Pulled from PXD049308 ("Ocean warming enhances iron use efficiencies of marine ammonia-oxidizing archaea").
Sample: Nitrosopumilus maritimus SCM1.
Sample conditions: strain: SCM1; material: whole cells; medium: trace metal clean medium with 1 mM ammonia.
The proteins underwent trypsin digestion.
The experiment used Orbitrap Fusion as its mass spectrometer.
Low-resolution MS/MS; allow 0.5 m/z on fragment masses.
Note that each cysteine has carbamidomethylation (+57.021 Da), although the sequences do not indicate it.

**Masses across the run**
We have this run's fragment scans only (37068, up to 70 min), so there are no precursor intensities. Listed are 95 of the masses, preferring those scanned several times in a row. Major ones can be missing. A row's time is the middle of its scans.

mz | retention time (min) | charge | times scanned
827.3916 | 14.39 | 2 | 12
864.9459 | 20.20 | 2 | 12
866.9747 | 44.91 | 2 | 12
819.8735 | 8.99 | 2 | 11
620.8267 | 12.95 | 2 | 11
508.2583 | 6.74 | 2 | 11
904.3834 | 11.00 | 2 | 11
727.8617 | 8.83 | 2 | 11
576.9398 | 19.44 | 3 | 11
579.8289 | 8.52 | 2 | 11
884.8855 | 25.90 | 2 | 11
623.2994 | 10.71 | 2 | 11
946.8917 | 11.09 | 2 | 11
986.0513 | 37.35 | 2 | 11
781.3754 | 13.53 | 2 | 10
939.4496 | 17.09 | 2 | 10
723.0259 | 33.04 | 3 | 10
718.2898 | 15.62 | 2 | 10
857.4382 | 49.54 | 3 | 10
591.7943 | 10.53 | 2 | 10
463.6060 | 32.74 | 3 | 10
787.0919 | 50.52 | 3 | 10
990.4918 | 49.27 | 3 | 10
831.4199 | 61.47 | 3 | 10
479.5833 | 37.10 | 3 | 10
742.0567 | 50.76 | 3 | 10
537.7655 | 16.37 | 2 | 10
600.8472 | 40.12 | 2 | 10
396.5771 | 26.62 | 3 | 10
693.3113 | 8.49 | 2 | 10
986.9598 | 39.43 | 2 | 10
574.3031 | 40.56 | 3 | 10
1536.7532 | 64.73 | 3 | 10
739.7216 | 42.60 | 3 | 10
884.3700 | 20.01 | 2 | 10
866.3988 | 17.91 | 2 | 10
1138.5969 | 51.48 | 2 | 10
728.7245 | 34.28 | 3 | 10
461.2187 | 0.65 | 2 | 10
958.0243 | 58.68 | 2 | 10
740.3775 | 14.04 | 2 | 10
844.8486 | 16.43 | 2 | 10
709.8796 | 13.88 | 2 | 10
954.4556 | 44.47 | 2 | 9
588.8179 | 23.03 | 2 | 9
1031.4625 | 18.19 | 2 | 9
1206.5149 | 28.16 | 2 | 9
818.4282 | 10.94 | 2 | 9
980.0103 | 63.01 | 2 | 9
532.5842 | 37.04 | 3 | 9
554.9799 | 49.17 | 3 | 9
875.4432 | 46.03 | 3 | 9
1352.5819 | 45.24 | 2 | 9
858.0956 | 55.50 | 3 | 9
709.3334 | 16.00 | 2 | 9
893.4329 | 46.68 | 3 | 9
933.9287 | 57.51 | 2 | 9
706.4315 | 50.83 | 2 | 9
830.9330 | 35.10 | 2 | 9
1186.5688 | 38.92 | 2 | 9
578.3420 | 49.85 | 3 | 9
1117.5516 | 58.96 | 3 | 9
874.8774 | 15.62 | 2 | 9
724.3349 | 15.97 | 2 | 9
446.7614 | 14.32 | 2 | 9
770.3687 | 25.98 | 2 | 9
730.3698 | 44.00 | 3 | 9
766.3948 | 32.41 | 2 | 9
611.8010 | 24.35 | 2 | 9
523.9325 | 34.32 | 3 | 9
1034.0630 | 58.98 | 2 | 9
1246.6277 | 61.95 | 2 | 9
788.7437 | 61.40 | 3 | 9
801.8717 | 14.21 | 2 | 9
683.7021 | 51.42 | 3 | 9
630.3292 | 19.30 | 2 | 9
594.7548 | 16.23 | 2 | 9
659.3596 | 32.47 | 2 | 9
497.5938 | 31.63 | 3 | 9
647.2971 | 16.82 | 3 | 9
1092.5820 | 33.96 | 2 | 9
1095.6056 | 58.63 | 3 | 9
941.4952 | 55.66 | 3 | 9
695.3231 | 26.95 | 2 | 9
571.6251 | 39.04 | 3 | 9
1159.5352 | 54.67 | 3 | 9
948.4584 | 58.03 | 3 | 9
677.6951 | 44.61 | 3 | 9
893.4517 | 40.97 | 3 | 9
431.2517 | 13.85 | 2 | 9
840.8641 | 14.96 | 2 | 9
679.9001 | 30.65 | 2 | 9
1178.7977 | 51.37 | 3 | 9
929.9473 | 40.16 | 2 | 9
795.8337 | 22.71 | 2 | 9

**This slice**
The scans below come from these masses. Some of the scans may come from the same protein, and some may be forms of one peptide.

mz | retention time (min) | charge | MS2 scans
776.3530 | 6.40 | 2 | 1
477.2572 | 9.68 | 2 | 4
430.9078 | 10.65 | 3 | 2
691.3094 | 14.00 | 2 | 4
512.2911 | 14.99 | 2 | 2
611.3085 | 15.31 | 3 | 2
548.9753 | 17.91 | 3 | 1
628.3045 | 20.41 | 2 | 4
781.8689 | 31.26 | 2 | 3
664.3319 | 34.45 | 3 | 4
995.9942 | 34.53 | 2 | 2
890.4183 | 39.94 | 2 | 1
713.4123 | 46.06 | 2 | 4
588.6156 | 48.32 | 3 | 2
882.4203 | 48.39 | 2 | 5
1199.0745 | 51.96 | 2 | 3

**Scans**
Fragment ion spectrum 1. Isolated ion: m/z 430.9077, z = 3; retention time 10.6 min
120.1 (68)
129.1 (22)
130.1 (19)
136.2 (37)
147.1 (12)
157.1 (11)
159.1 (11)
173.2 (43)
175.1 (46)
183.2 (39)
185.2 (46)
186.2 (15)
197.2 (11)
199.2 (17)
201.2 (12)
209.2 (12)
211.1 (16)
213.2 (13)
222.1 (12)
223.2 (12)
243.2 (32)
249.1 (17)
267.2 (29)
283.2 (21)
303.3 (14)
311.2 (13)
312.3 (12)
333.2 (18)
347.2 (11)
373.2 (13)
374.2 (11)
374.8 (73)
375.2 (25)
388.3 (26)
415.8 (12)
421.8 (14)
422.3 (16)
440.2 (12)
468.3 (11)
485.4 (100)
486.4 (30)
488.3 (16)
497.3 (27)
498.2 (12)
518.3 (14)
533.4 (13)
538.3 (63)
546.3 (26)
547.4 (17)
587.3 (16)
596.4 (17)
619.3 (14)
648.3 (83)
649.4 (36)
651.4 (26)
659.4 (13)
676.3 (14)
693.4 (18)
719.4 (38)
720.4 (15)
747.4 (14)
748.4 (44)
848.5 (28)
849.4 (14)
Interpreted peaks: y1 (175.1) | y4 (388.3) | y5 (485.4) | y5 2+ (243.2) | y11 2+ (596.4) | b2 (201.2) | b5 (546.3) | b6 (693.4) | b6 2+ (347.2) | a2 (173.2) | y7 2+ or b11 3+ (373.2) | imm(F) (120.1) | y5 isotope (486.4)
Hits: {"VTHAHFIPGGVR": "firm"}
From: NADH dehydrogenase (Quinone) (Nmar_0279, A9A347)

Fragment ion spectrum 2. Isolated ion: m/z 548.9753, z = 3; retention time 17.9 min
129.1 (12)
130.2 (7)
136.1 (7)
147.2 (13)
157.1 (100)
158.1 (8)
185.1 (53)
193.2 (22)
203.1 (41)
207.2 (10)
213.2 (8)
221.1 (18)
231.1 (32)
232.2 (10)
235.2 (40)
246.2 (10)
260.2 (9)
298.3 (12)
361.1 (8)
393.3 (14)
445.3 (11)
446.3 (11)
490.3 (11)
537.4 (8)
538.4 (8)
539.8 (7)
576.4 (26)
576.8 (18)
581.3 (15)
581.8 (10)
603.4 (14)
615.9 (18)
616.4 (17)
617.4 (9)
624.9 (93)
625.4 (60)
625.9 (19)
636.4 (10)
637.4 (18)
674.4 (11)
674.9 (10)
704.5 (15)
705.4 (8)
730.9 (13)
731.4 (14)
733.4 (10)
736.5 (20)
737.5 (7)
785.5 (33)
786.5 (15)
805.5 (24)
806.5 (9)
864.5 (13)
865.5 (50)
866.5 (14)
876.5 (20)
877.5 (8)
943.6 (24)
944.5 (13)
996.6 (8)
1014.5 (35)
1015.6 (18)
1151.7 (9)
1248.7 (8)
Interpreted peaks: y1 (147.2) | y2 (260.2) | y4 (445.3) | y8 (785.5) | y8 2+ (393.3) | y10 (943.6) | y11 (1014.5) | y12 (1151.7) | y12 2+ (576.4) | y13 (1248.7) | y13 2+ (624.9) | y15 2+ (730.9) | b2 (185.1) | b3 (298.3) | y1-H2O (129.1) | a2 (157.1) | a6 (603.4) | y14 2+ or a7 (674.4) | y8 isotope (786.5) | y10 isotope (944.5) | y11 isotope (1015.6)
Hits: {"AILVPHAGTPAGDNALK": "firm"}
From: UspA domain protein (Nmar_1012, A9A3H6)

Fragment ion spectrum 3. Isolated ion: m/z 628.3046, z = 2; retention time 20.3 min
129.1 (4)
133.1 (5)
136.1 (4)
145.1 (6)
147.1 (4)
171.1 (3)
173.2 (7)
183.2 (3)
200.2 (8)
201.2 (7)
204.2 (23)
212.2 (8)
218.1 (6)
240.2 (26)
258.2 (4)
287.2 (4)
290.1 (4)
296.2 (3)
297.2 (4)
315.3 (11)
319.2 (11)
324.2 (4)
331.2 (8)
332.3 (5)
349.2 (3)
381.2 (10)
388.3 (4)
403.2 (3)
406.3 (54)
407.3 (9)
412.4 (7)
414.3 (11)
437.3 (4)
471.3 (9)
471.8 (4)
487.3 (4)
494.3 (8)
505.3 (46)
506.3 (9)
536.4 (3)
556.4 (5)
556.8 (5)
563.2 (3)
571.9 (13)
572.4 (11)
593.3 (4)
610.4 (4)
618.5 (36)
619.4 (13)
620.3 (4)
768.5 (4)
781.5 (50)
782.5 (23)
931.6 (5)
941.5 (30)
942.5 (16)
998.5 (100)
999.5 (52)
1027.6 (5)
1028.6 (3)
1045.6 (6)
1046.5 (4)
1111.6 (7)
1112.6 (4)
Interpreted peaks: y1 (147.1) | y2 (204.2) | y3 (319.2) | y4 (406.3) | y5 (505.3) | y6 (618.5) | y7 (781.5) | y8 (941.5) | y8 2+ (471.3) | y9 (998.5) | y10 (1111.6) | y10 2+ (556.4) | b2 (145.1) | b3 (258.2) | b4 (315.3) | y1-H2O (129.1) | y4-H2O (388.3) | y5-H2O (487.3) | b3-H2O (240.2) | b4-H2O (297.2) | a4 (287.2) | a6 (610.4) | imm(Y) (136.1) | y4 isotope (407.3) | y5 isotope (506.3) | y7 isotope (782.5) | y8 isotope (942.5) | y9 isotope (999.5) | y10 isotope (1112.6)
Hits: {"GSLGCYIVSDGK": "firm"}
From: NADH dehydrogenase (Quinone) (Nmar_0279, A9A347)

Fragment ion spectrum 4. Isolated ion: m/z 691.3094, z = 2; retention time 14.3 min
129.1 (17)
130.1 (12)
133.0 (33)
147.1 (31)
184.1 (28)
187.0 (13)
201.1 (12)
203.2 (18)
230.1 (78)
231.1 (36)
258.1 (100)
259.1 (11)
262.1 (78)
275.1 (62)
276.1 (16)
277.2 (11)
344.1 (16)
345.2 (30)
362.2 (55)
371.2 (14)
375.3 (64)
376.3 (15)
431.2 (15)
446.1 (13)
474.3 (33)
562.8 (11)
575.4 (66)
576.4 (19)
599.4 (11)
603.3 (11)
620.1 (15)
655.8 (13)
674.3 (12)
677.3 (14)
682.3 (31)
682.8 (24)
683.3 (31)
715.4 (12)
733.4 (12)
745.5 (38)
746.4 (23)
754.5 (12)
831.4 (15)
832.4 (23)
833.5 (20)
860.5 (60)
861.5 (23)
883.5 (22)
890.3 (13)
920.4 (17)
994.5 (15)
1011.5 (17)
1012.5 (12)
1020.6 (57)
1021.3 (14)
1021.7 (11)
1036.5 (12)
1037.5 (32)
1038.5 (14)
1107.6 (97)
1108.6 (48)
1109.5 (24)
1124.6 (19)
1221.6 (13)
Interpreted peaks: y1 (147.1) | y2 (262.1) | y3 (375.3) | y4 (474.3) | y5 (575.4) | y7 (745.5) | y8 (860.5) | y9 (1020.6) | y10 (1107.6) | y11 (1221.6) | b2 (275.1) | b3 (362.2) | y1-H2O (129.1) | b2-NH3 (258.1) | b3-H2O (344.1) | b5-NH3 (620.1) | b6-NH3 (677.3) | b8-H2O (890.3) | a1 (133.0) | b3-NH3 or y6 2+ (345.2) | parent-H2O 2+ (682.3) | y3 isotope (376.3) | y5 isotope (576.4) | y7 isotope (746.4) | y8 isotope (861.5) | y10 isotope (1108.6)
Hits: {"CNSCDGITVIDK": "firm"}
From: Uncharacterized protein (Nmar_0600, A9A367)

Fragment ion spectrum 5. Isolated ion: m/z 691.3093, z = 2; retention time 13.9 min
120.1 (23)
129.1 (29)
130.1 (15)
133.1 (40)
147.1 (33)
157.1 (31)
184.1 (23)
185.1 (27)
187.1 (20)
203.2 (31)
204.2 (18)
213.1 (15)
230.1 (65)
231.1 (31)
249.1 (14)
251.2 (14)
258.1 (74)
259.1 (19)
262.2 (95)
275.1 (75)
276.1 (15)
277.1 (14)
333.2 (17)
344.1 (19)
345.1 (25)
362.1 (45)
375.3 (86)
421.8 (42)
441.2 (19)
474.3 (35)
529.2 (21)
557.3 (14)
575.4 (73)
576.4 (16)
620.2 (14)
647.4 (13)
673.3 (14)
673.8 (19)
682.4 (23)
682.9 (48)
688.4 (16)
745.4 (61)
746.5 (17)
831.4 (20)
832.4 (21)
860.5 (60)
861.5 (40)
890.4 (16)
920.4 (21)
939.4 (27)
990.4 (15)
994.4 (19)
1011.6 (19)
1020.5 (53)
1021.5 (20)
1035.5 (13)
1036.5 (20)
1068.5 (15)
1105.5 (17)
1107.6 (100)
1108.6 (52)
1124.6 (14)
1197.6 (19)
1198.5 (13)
The same precursor as scan 4 and at about the same time. Shared peaks include scan 4's y2, y3, y4, y5, y7, y8, y9 and y10.
Interpreted peaks: y1 (147.1) | y2 (262.2) | y3 (375.3) | y4 (474.3) | y5 (575.4) | y6 (688.4) | y7 (745.4) | y8 (860.5) | y9 (1020.5) | y10 (1107.6) | b2 (275.1) | b3 (362.1) | y1-H2O (129.1) | y5-H2O (557.3) | b2-NH3 (258.1) | b3-H2O (344.1) | b3-NH3 (345.1) | b5-NH3 (620.2) | b8-H2O (890.4) | b9-NH3 (990.4) | a1 (133.1) | parent-H2O 2+ (682.4) | y5 isotope (576.4) | y7 isotope (746.5) | y8 isotope (861.5) | y9 isotope (1021.5) | y10 isotope (1108.6)
Hits: {"CNSCDGITVIDK": "firm"}
From: Uncharacterized protein (Nmar_0600, A9A367)

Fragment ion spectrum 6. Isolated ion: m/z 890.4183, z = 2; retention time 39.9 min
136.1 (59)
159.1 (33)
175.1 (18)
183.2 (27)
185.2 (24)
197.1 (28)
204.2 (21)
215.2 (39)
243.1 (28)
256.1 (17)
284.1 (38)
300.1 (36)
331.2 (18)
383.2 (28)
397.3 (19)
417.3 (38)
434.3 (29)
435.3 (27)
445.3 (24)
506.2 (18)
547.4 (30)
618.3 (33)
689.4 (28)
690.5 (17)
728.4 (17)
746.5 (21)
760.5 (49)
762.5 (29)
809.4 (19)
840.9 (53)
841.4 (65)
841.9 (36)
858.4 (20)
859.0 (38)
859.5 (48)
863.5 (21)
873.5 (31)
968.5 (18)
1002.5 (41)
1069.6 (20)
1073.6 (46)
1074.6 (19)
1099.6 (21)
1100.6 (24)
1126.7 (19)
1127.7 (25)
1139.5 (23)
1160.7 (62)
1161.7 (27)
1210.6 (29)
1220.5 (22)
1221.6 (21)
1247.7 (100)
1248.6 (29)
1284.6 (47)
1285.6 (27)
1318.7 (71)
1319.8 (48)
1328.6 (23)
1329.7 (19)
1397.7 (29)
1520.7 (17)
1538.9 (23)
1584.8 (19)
Interpreted peaks: y1 (175.1) | y6 (762.5) | y10 (1284.6) | y11 (1397.7) | y13 2+ (840.9) | b2 (197.1) | b3 (383.2) | imm(W) (159.1) | y10 isotope (1285.6)
Hits: {"VPWLDMM(ox)ESCNIIR": "tentative", "VPWLDM(ox)MESCNIIR": "speculative"}
From: NADH dehydrogenase (Quinone) (Nmar_0279, A9A347)

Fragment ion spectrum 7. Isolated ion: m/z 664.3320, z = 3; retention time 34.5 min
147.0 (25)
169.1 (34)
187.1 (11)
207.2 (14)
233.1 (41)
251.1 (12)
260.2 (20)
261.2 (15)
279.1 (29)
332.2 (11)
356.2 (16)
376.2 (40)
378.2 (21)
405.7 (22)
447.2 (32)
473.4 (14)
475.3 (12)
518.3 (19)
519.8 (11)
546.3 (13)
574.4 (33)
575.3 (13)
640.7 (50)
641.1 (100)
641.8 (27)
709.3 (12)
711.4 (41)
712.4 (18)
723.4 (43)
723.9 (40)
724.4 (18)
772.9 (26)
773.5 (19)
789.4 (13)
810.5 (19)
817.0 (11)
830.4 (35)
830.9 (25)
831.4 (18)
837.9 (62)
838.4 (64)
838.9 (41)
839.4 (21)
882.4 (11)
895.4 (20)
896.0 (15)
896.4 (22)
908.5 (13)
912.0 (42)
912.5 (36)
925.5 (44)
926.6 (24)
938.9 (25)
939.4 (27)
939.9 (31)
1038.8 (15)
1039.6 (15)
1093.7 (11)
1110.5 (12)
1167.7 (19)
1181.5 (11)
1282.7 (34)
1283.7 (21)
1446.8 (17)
Interpreted peaks: y1 (147.0) | y2 (260.2) | y4 (473.4) | y5 (574.4) | y6 (711.4) | y6 2+ (356.2) | y7 (810.5) | y7 2+ (405.7) | y8 (925.5) | y9 2+ (519.8) | y10 (1167.7) | y11 (1282.7) | y12 2+ (723.4) | y13 2+ (772.9) | y14 2+ (830.4) | y15 2+ (912.0) | b2 (169.1) | b3 (332.2) | b4 (447.2) | b5 (546.3) | b10 (1181.5) | b14 2+ (817.0) | y8-NH3 (908.5) | a5 (518.3) | b11 2+ or y16 3+ (640.7) | b6 or b12 2+ (709.3) | y5 isotope (575.3) | y6 isotope (712.4) | y8 isotope (926.6) | y11 isotope (1283.7)
Hits: {"APYDVYDELDVHTNVLK": "firm"}
From: NADH dehydrogenase (Quinone) (Nmar_0279, A9A347)

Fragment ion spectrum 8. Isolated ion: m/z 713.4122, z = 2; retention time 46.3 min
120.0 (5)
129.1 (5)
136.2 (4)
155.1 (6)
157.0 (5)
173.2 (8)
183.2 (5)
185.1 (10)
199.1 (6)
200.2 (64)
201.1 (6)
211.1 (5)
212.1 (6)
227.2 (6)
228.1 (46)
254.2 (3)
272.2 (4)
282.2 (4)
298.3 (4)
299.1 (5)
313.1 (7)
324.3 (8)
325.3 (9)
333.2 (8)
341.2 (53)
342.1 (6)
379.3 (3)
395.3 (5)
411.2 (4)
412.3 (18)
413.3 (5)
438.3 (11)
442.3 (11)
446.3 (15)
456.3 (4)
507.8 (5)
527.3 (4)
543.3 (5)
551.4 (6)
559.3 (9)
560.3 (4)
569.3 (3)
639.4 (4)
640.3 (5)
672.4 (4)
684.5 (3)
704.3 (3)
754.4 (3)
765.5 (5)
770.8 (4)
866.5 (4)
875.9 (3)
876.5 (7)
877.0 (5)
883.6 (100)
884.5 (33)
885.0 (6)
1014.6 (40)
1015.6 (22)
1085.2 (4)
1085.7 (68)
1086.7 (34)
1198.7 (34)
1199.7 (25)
Interpreted peaks: y3 (333.2) | y4 (446.3) | y5 (559.3) | y6 (672.4) | y8 (883.6) | y8 2+ (442.3) | y9 (1014.6) | y9 2+ (507.8) | y10 (1085.7) | y11 (1198.7) | b2 (228.1) | b3 (341.2) | b4 (412.3) | b5 (543.3) | b6 (640.3) | b7 (754.4) | y1-H2O (129.1) | y8-NH3 (866.5) | b2-NH3 (211.1) | b3-NH3 (324.3) | b4-NH3 (395.3) | a2 (200.2) | b4 isotope (413.3) | y5 isotope (560.3) | y8 isotope (884.5) | y9 isotope (1015.6) | y10 isotope (1086.7) | y11 isotope (1199.7)
Hits: {"NLLAMPNLLIGEK": "firm"}
From: NADH dehydrogenase (Quinone) (Nmar_0279, A9A347)

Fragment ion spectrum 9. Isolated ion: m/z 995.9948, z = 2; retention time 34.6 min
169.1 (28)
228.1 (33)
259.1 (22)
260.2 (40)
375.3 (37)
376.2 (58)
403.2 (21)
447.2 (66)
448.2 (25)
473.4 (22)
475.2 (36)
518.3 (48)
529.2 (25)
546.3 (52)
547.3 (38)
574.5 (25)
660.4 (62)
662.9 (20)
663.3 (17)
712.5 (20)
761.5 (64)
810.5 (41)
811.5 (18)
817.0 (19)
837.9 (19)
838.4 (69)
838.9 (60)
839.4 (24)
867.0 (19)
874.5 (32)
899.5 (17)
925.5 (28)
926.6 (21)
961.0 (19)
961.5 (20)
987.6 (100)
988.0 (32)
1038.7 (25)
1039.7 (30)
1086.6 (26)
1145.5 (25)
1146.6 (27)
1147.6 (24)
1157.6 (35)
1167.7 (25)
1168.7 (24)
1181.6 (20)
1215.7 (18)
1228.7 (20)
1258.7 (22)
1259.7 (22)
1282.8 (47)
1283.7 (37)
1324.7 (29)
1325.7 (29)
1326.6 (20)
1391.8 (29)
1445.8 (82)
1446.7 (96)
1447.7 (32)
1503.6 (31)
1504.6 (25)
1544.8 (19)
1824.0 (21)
Same neutral mass as scan 7, in a different charge state and at about the same time. Recurring here: that scan's b14 2+, y2, y4, y5, y7, y8, y10 and y11.
Interpreted peaks: y2 (260.2) | y4 (473.4) | y5 (574.5) | y7 (810.5) | y8 (925.5) | y9 (1038.7) | y10 (1167.7) | y11 (1282.8) | y12 (1445.8) | y13 (1544.8) | y16 2+ (961.0) | b2 (169.1) | b4 (447.2) | b5 (546.3) | b10 (1181.6) | b14 2+ (817.0) | b5-NH3 (529.2) | a5 (518.3) | b4 isotope (448.2) | y7 isotope (811.5) | y8 isotope (926.6) | y11 isotope (1283.7)
Hits: {"APYDVYDELDVHTNVLK": "firm"}
From: NADH dehydrogenase (Quinone) (Nmar_0279, A9A347)

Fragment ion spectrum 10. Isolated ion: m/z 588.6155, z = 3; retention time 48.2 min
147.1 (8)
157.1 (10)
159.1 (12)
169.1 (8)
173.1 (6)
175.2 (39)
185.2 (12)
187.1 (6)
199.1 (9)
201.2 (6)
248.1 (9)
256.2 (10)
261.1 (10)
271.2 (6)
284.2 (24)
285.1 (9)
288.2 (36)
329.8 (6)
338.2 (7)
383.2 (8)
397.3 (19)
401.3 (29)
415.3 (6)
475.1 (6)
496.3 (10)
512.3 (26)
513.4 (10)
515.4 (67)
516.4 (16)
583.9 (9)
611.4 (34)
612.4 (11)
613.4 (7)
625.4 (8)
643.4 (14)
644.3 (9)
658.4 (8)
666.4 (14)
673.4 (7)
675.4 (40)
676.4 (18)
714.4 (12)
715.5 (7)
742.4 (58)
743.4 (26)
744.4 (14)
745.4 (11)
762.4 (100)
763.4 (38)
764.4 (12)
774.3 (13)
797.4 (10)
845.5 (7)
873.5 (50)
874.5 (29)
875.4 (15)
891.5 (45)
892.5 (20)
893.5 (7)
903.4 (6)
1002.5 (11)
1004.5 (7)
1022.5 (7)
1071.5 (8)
Interpreted peaks: y1 (175.2) | y2 (288.2) | y3 (401.3) | y3 2+ (201.2) | y4 (515.4) | y5 (675.4) | y5 2+ (338.2) | y6 (762.4) | y7 (891.5) | y8 (1022.5) | b3 (383.2) | b4 (496.3) | b5 (611.4) | b6 (742.4) | b7 (873.5) | b8 (1002.5) | b10 2+ (625.4) | y1-H2O (157.1) | y2-NH3 (271.2) | y5-NH3 (658.4) | y8-H2O (1004.5) | b9-H2O (1071.5) | b11-H2O 2+ (673.4) | a2 (169.1) | a6 (714.4) | imm(W) (159.1) | y4 isotope (516.4) | b5 isotope (612.4) | y5 isotope (676.4) | b6 isotope (743.4) | y6 isotope (763.4) | b7 isotope (874.5) | y7 isotope (892.5)
Hits: {"VPWLDMMESCNIIR": "firm"}
From: NADH dehydrogenase (Quinone) (Nmar_0279, A9A347)

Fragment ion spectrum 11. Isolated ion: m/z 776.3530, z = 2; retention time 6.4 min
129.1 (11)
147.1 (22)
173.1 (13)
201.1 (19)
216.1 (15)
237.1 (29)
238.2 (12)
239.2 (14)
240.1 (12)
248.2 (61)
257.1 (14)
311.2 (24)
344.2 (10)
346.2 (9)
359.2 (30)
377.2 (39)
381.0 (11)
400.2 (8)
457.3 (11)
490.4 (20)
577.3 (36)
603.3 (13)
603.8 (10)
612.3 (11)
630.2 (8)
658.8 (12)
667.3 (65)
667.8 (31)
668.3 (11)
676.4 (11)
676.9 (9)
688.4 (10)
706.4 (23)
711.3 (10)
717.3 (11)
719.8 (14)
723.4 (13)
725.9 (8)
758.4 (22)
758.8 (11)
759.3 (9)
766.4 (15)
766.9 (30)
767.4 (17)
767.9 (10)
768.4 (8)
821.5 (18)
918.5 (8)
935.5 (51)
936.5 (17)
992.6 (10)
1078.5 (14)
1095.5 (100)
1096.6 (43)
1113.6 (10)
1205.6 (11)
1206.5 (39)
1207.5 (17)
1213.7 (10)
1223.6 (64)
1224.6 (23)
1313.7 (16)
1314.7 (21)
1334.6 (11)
Interpreted peaks: y1 (147.1) | y2 (248.2) | y3 (377.2) | y4 (490.4) | y5 (577.3) | y6 (706.4) | y7 (821.5) | y8 (935.5) | y9 (1095.5) | y10 (1223.6) | y10 2+ (612.3) | y11 2+ (676.4) | y12 2+ (719.8) | b2 (201.1) | b4 (457.3) | y1-H2O (129.1) | y3-H2O (359.2) | y6-H2O (688.4) | y8-NH3 (918.5) | y9-NH3 (1078.5) | y10-H2O (1205.6) | y10-NH3 (1206.5) | y11-NH3 (1334.6) | y11-H2O 2+ (667.3) | b3-H2O (311.2) | a2 (173.1) | parent-H2O 2+ (766.9) | y8 isotope (936.5) | y9 isotope (1096.6) | y10-NH3 isotope (1207.5) | y10 isotope (1224.6)
Hits: {"LSQQCNDESIETK": "firm"}
From: UspA domain protein (Nmar_1012, A9A3H6)

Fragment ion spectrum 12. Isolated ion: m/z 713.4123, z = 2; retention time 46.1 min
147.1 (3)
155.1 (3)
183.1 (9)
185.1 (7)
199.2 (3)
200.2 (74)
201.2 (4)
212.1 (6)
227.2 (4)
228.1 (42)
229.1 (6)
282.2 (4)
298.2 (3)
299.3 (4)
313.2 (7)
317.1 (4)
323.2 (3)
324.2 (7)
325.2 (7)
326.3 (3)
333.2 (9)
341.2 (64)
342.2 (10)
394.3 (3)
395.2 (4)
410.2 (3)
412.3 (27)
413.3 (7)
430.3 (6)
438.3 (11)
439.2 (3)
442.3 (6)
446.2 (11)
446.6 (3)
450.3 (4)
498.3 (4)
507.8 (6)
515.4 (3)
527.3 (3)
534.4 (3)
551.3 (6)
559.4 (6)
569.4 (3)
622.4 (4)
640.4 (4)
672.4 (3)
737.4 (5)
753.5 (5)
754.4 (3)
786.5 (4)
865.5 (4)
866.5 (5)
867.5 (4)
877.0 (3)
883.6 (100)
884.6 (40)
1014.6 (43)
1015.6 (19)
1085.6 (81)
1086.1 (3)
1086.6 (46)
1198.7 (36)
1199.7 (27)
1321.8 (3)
Same precursor as scan 8 and at about the same time. Recurring here: that scan's y5, y6, y8, y8 2+, y9, y9 2+, y10 and y11.
Interpreted peaks: y1 (147.1) | y3 (333.2) | y4 (446.2) | y5 (559.4) | y6 (672.4) | y7 (786.5) | y8 (883.6) | y8 2+ (442.3) | y9 (1014.6) | y9 2+ (507.8) | y10 (1085.6) | y11 (1198.7) | b2 (228.1) | b3 (341.2) | b4 (412.3) | b6 (640.4) | b7 (754.4) | b8 (867.5) | y8-H2O (865.5) | y8-NH3 (866.5) | b3-H2O (323.2) | b3-NH3 (324.2) | b4-H2O (394.3) | b4-NH3 (395.2) | b6-H2O (622.4) | b7-NH3 (737.4) | a2 (200.2) | a3 (313.2) | a5 (515.4) | b4 isotope (413.3) | y8 isotope (884.6) | y9 isotope (1015.6) | y11 isotope (1199.7)
Hits: {"NLLAMPNLLIGEK": "firm"}
From: NADH dehydrogenase (Quinone) (Nmar_0279, A9A347)

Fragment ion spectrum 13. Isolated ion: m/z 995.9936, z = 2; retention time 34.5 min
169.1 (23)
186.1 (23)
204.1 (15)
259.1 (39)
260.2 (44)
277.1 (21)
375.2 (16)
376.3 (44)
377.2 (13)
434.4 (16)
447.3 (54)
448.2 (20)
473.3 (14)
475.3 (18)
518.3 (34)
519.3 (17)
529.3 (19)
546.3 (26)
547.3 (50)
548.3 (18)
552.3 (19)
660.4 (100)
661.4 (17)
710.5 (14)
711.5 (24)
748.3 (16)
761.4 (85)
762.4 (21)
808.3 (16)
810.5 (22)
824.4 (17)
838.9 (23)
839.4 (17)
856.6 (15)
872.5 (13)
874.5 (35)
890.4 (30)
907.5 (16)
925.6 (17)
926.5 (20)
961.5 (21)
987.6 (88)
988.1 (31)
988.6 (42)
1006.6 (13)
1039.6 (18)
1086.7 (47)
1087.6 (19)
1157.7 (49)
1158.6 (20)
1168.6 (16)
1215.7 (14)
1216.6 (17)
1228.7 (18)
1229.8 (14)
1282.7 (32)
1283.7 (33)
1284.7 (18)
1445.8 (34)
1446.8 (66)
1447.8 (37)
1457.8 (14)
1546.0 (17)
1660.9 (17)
The same neutral mass as scan 7, at another charge and at about the same time. Recurring here: scan 7's b4, b5, y2, y4, y6, y7, y8 and y11.
Interpreted peaks: y2 (260.2) | y4 (473.3) | y6 (711.5) | y7 (810.5) | y8 (925.6) | y11 (1282.7) | y12 (1445.8) | b2 (169.1) | b4 (447.3) | b5 (546.3) | b7 (824.4) | b5-NH3 (529.3) | a5 (518.3) | b4 isotope (448.2)
Hits: {"APYDVYDELDVHTNVLK": "firm"}
From: NADH dehydrogenase (Quinone) (Nmar_0279, A9A347)

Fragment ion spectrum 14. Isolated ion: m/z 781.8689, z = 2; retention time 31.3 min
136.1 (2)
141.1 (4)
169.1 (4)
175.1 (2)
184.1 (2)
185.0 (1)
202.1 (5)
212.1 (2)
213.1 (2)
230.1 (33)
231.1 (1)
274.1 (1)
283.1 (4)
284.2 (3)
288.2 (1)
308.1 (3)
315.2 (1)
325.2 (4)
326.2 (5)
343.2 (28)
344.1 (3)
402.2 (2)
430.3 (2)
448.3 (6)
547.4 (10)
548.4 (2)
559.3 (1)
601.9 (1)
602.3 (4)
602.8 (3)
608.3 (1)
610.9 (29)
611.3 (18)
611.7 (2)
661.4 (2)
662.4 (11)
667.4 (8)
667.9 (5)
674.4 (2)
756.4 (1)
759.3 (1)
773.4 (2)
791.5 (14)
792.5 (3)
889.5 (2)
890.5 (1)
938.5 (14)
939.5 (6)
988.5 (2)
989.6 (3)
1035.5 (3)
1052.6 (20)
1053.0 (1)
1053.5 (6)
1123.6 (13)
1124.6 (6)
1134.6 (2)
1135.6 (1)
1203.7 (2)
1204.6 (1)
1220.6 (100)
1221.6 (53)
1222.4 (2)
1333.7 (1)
Interpreted peaks: y1 (175.1) | y2 (288.2) | y3 (448.3) | y4 (547.4) | y5 (662.4) | y6 (791.5) | y7 (938.5) | y8 (1052.6) | y9 (1123.6) | y10 (1220.6) | y10 2+ (610.9) | y11 2+ (667.4) | b2 (230.1) | b3 (343.2) | y8-NH3 (1035.5) | y10-NH3 (1203.7) | b2-H2O (212.1) | b3-H2O (325.2) | b3-NH3 (326.2) | a2 (202.1) | a3 (315.2) | y4 isotope (548.4) | y6 isotope (792.5) | y7 isotope (939.5) | y9 isotope (1124.6) | y10-NH3 isotope (1204.6) | y10 isotope (1221.6)
Hits: {"NDLPANFEDVCLR": "firm"}
From: NADH dehydrogenase (Quinone) (Nmar_0279, A9A347)

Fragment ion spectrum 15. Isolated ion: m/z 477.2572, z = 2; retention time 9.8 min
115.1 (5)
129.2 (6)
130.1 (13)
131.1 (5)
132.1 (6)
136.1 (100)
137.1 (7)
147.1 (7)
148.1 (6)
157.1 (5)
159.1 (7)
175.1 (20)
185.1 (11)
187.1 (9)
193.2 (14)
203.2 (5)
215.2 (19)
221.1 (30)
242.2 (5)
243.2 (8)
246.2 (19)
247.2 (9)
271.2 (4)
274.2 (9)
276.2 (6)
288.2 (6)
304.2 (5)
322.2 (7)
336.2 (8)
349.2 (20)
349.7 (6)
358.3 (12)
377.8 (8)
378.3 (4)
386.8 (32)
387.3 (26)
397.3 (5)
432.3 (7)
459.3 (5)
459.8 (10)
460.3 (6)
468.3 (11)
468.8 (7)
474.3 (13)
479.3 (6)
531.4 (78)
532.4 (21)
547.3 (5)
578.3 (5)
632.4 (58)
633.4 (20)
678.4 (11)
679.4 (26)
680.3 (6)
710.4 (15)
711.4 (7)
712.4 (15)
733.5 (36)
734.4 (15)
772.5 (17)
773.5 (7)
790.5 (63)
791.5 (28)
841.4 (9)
Interpreted peaks: y1 (175.1) | y2 (288.2) | y3 (387.3) | y4 (474.3) | y5 (531.4) | y6 (632.4) | y7 (733.5) | y8 (790.5) | b2 (221.1) | b3 (322.2) | y1-H2O (157.1) | y2-NH3 (271.2) | y7-H2O 2+ (358.3) | y8-H2O (772.5) | y8-H2O 2+ (386.8) | b2-H2O (203.2) | b3-H2O (304.2) | a2 (193.2) | parent-H2O 2+ (468.3) | y5 isotope (532.4) | y6 isotope (633.4) | y7 isotope (734.4) | y8 isotope (791.5)
Hits: {"YGTTGSVLR": "firm"}
From: NADH dehydrogenase (Quinone) (Nmar_0279, A9A347)

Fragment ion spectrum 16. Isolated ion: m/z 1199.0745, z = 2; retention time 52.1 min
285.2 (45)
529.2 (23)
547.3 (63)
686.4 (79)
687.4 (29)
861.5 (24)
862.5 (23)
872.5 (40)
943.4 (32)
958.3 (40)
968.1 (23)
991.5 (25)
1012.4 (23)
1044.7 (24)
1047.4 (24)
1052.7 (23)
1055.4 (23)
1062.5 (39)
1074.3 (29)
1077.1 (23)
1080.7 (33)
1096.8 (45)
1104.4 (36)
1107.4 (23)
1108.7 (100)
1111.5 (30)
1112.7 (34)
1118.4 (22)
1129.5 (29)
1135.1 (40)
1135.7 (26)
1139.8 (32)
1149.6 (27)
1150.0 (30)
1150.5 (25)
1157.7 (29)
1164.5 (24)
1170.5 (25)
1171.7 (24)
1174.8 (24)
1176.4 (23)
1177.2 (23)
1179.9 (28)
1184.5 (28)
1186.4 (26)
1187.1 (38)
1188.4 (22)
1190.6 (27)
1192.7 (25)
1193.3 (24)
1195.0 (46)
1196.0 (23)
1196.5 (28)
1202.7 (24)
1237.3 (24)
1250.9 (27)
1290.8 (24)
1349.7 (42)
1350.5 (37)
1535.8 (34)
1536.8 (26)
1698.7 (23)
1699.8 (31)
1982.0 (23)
Interpreted peaks: y6 (686.4) | y7 (872.5) | y9 (1149.6) | y11 (1349.7) | y12 (1535.8) | y13 (1698.7) | y15 2+ (943.4) | y16 (1982.0) | y16 2+ (991.5) | b3 (285.2) | b8 (862.5) | b10 (1135.7) | y6 isotope (687.4) | y11 isotope (1350.5) | y12 isotope (1536.8)
Hits: {"LGNMPSVYWSLNYWPVEADR": "firm"}
From: NADH dehydrogenase (Quinone) (Nmar_0279, A9A347)

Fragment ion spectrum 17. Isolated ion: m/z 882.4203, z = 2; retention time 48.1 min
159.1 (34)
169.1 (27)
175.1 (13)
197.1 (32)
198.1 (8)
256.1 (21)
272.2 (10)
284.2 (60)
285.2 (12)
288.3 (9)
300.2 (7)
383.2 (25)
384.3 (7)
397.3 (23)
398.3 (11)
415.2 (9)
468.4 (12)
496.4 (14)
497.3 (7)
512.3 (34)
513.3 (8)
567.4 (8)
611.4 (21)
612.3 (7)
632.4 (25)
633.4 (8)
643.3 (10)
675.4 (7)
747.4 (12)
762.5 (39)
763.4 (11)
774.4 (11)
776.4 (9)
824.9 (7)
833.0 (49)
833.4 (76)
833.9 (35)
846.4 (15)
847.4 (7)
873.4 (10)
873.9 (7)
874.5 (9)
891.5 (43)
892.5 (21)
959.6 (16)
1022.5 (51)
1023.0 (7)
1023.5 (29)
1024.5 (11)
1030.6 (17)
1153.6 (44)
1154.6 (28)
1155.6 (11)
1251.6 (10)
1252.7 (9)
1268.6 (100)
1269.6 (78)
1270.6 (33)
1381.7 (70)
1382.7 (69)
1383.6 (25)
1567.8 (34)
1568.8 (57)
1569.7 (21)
The same neutral mass as scan 10, in a different charge state and at about the same time. The peaks in common include that scan's b4, b5, y1, y2, y5, y6, y7 and y8.
Interpreted peaks: y1 (175.1) | y2 (288.3) | y5 (675.4) | y6 (762.5) | y7 (891.5) | y8 (1022.5) | y9 (1153.6) | y10 (1268.6) | y11 (1381.7) | y12 (1567.8) | y13 2+ (833.0) | b2 (197.1) | b3 (383.2) | b4 (496.4) | b5 (611.4) | y10-NH3 (1251.6) | a2 (169.1) | a4 (468.4) | imm(W) (159.1) | b5 isotope (612.3) | y6 isotope (763.4) | y7 isotope (892.5) | y9 isotope (1154.6) | y10-NH3 isotope (1252.7) | y10 isotope (1269.6) | y11 isotope (1382.7)
Hits: {"VPWLDMMESCNIIR": "firm"}
From: NADH dehydrogenase (Quinone) (Nmar_0279, A9A347)

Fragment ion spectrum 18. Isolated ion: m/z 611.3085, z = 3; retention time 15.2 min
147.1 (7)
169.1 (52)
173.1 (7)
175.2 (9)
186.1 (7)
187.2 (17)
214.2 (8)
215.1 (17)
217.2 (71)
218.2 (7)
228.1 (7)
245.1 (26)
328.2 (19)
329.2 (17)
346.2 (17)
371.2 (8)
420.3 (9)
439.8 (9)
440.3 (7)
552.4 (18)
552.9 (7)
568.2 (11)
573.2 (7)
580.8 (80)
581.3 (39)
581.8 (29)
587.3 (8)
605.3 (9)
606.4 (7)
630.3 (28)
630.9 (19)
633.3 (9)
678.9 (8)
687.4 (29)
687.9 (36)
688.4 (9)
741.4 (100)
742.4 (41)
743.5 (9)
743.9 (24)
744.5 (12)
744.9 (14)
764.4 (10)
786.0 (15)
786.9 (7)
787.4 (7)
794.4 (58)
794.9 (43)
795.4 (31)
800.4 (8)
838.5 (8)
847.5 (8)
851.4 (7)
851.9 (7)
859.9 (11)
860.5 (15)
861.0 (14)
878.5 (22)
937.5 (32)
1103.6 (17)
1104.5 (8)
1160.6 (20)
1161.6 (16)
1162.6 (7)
Interpreted peaks: y1 (175.2) | y5 (587.3) | y7 (741.4) | y7 2+ (371.2) | y8 (878.5) | y8 2+ (439.8) | y10 (1103.6) | y10 2+ (552.4) | y11 (1160.6) | y11 2+ (580.8) | y12 2+ (630.3) | y13 2+ (687.4) | y14 2+ (743.9) | y15 2+ (794.4) | y16 2+ (859.9) | b2 (245.1) | b3 (346.2) | b5 (573.2) | b3-H2O (328.2) | a2 (217.2) | y7 isotope (742.4) | y10 isotope (1104.5) | y11 isotope (1161.6)
Hits: {"IMTLNVGPQHPGSGHMR": "firm"}
From: NADH dehydrogenase (Quinone) (Nmar_0279, A9A347)

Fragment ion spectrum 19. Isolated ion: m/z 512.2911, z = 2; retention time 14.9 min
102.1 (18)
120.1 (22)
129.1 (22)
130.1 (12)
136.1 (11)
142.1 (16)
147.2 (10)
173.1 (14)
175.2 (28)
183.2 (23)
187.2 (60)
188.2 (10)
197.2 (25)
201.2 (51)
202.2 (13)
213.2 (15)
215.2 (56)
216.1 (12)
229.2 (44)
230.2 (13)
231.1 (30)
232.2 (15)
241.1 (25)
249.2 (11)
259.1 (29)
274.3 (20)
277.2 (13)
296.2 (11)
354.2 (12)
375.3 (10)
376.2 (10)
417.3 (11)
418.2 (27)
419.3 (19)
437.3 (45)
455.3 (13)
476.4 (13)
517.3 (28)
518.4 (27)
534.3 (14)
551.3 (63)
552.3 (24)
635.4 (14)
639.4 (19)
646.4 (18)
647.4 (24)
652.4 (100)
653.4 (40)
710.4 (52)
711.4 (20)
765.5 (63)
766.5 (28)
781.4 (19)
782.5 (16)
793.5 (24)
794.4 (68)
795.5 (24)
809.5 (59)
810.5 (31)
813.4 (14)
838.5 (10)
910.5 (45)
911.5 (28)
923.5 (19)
Interpreted peaks: y1 (147.2) | y3 (375.3) | y4 (476.4) | y5 (639.4) | y6 (710.4) | y7 (809.5) | y8 (910.5) | b2 (215.2) | y1-H2O (129.1) | y2-NH3 (259.1) | b2-H2O (197.2) | b3-H2O (296.2) | a2 (187.2) | imm(Y) (136.1) | y6 isotope (711.4) | y7 isotope (810.5) | y8 isotope (911.5)
Hits: {"ITVAYTVEK": "firm"}
From: Uncharacterized protein (Nmar_0600, A9A367)

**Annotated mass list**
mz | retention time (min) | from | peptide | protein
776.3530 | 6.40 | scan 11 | LSQQCNDESIETK | UspA domain protein (A9A3H6)
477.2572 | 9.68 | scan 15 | YGTTGSVLR | NADH dehydrogenase (Quinone) (A9A347)
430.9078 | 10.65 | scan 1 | VTHAHFIPGGVR | NADH dehydrogenase (Quinone) (A9A347)
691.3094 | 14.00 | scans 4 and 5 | CNSCDGITVIDK | Uncharacterized protein (A9A367)
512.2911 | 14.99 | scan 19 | ITVAYTVEK | Uncharacterized protein (A9A367)
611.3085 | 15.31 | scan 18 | IMTLNVGPQHPGSGHMR | NADH dehydrogenase (Quinone) (A9A347)
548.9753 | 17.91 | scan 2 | AILVPHAGTPAGDNALK | UspA domain protein (A9A3H6)
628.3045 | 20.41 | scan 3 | GSLGCYIVSDGK | NADH dehydrogenase (Quinone) (A9A347)
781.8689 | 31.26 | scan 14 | NDLPANFEDVCLR | NADH dehydrogenase (Quinone) (A9A347)
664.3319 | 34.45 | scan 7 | APYDVYDELDVHTNVLK | NADH dehydrogenase (Quinone) (A9A347)
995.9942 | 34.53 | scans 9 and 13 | APYDVYDELDVHTNVLK | NADH dehydrogenase (Quinone) (A9A347)
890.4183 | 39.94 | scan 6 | VPWLDMM(ox)ESCNIIR (site uncertain) | NADH dehydrogenase (Quinone) (A9A347)
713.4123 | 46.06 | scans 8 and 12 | NLLAMPNLLIGEK | NADH dehydrogenase (Quinone) (A9A347)
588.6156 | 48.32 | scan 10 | VPWLDMMESCNIIR | NADH dehydrogenase (Quinone) (A9A347)
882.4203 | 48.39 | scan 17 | VPWLDMMESCNIIR | NADH dehydrogenase (Quinone) (A9A347)
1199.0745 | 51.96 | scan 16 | LGNMPSVYWSLNYWPVEADR | NADH dehydrogenase (Quinone) (A9A347)

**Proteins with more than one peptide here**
- Scans 1, 3, 6, 7, 8, 9, 10, 12, 13, 14, 15, 16, 17 and 18: 9 peptides of NADH dehydrogenase (Quinone) (Nmar_0279, A9A347). These scans cover residues 18-34, 160-184, 224-232, 244-260, 270-283, 320-331 and 346-378 of its 378 residues.
- Scans 2 and 11: 2 peptides of UspA domain protein (Nmar_1012, A9A3H6). These scans cover residues 4-20 and 81-93 of its 157 residues.
- Scans 4, 5 and 19: 2 peptides of Uncharacterized protein (Nmar_0600, A9A367). These scans cover residues 7-15 and 40-51 of its 59 residues.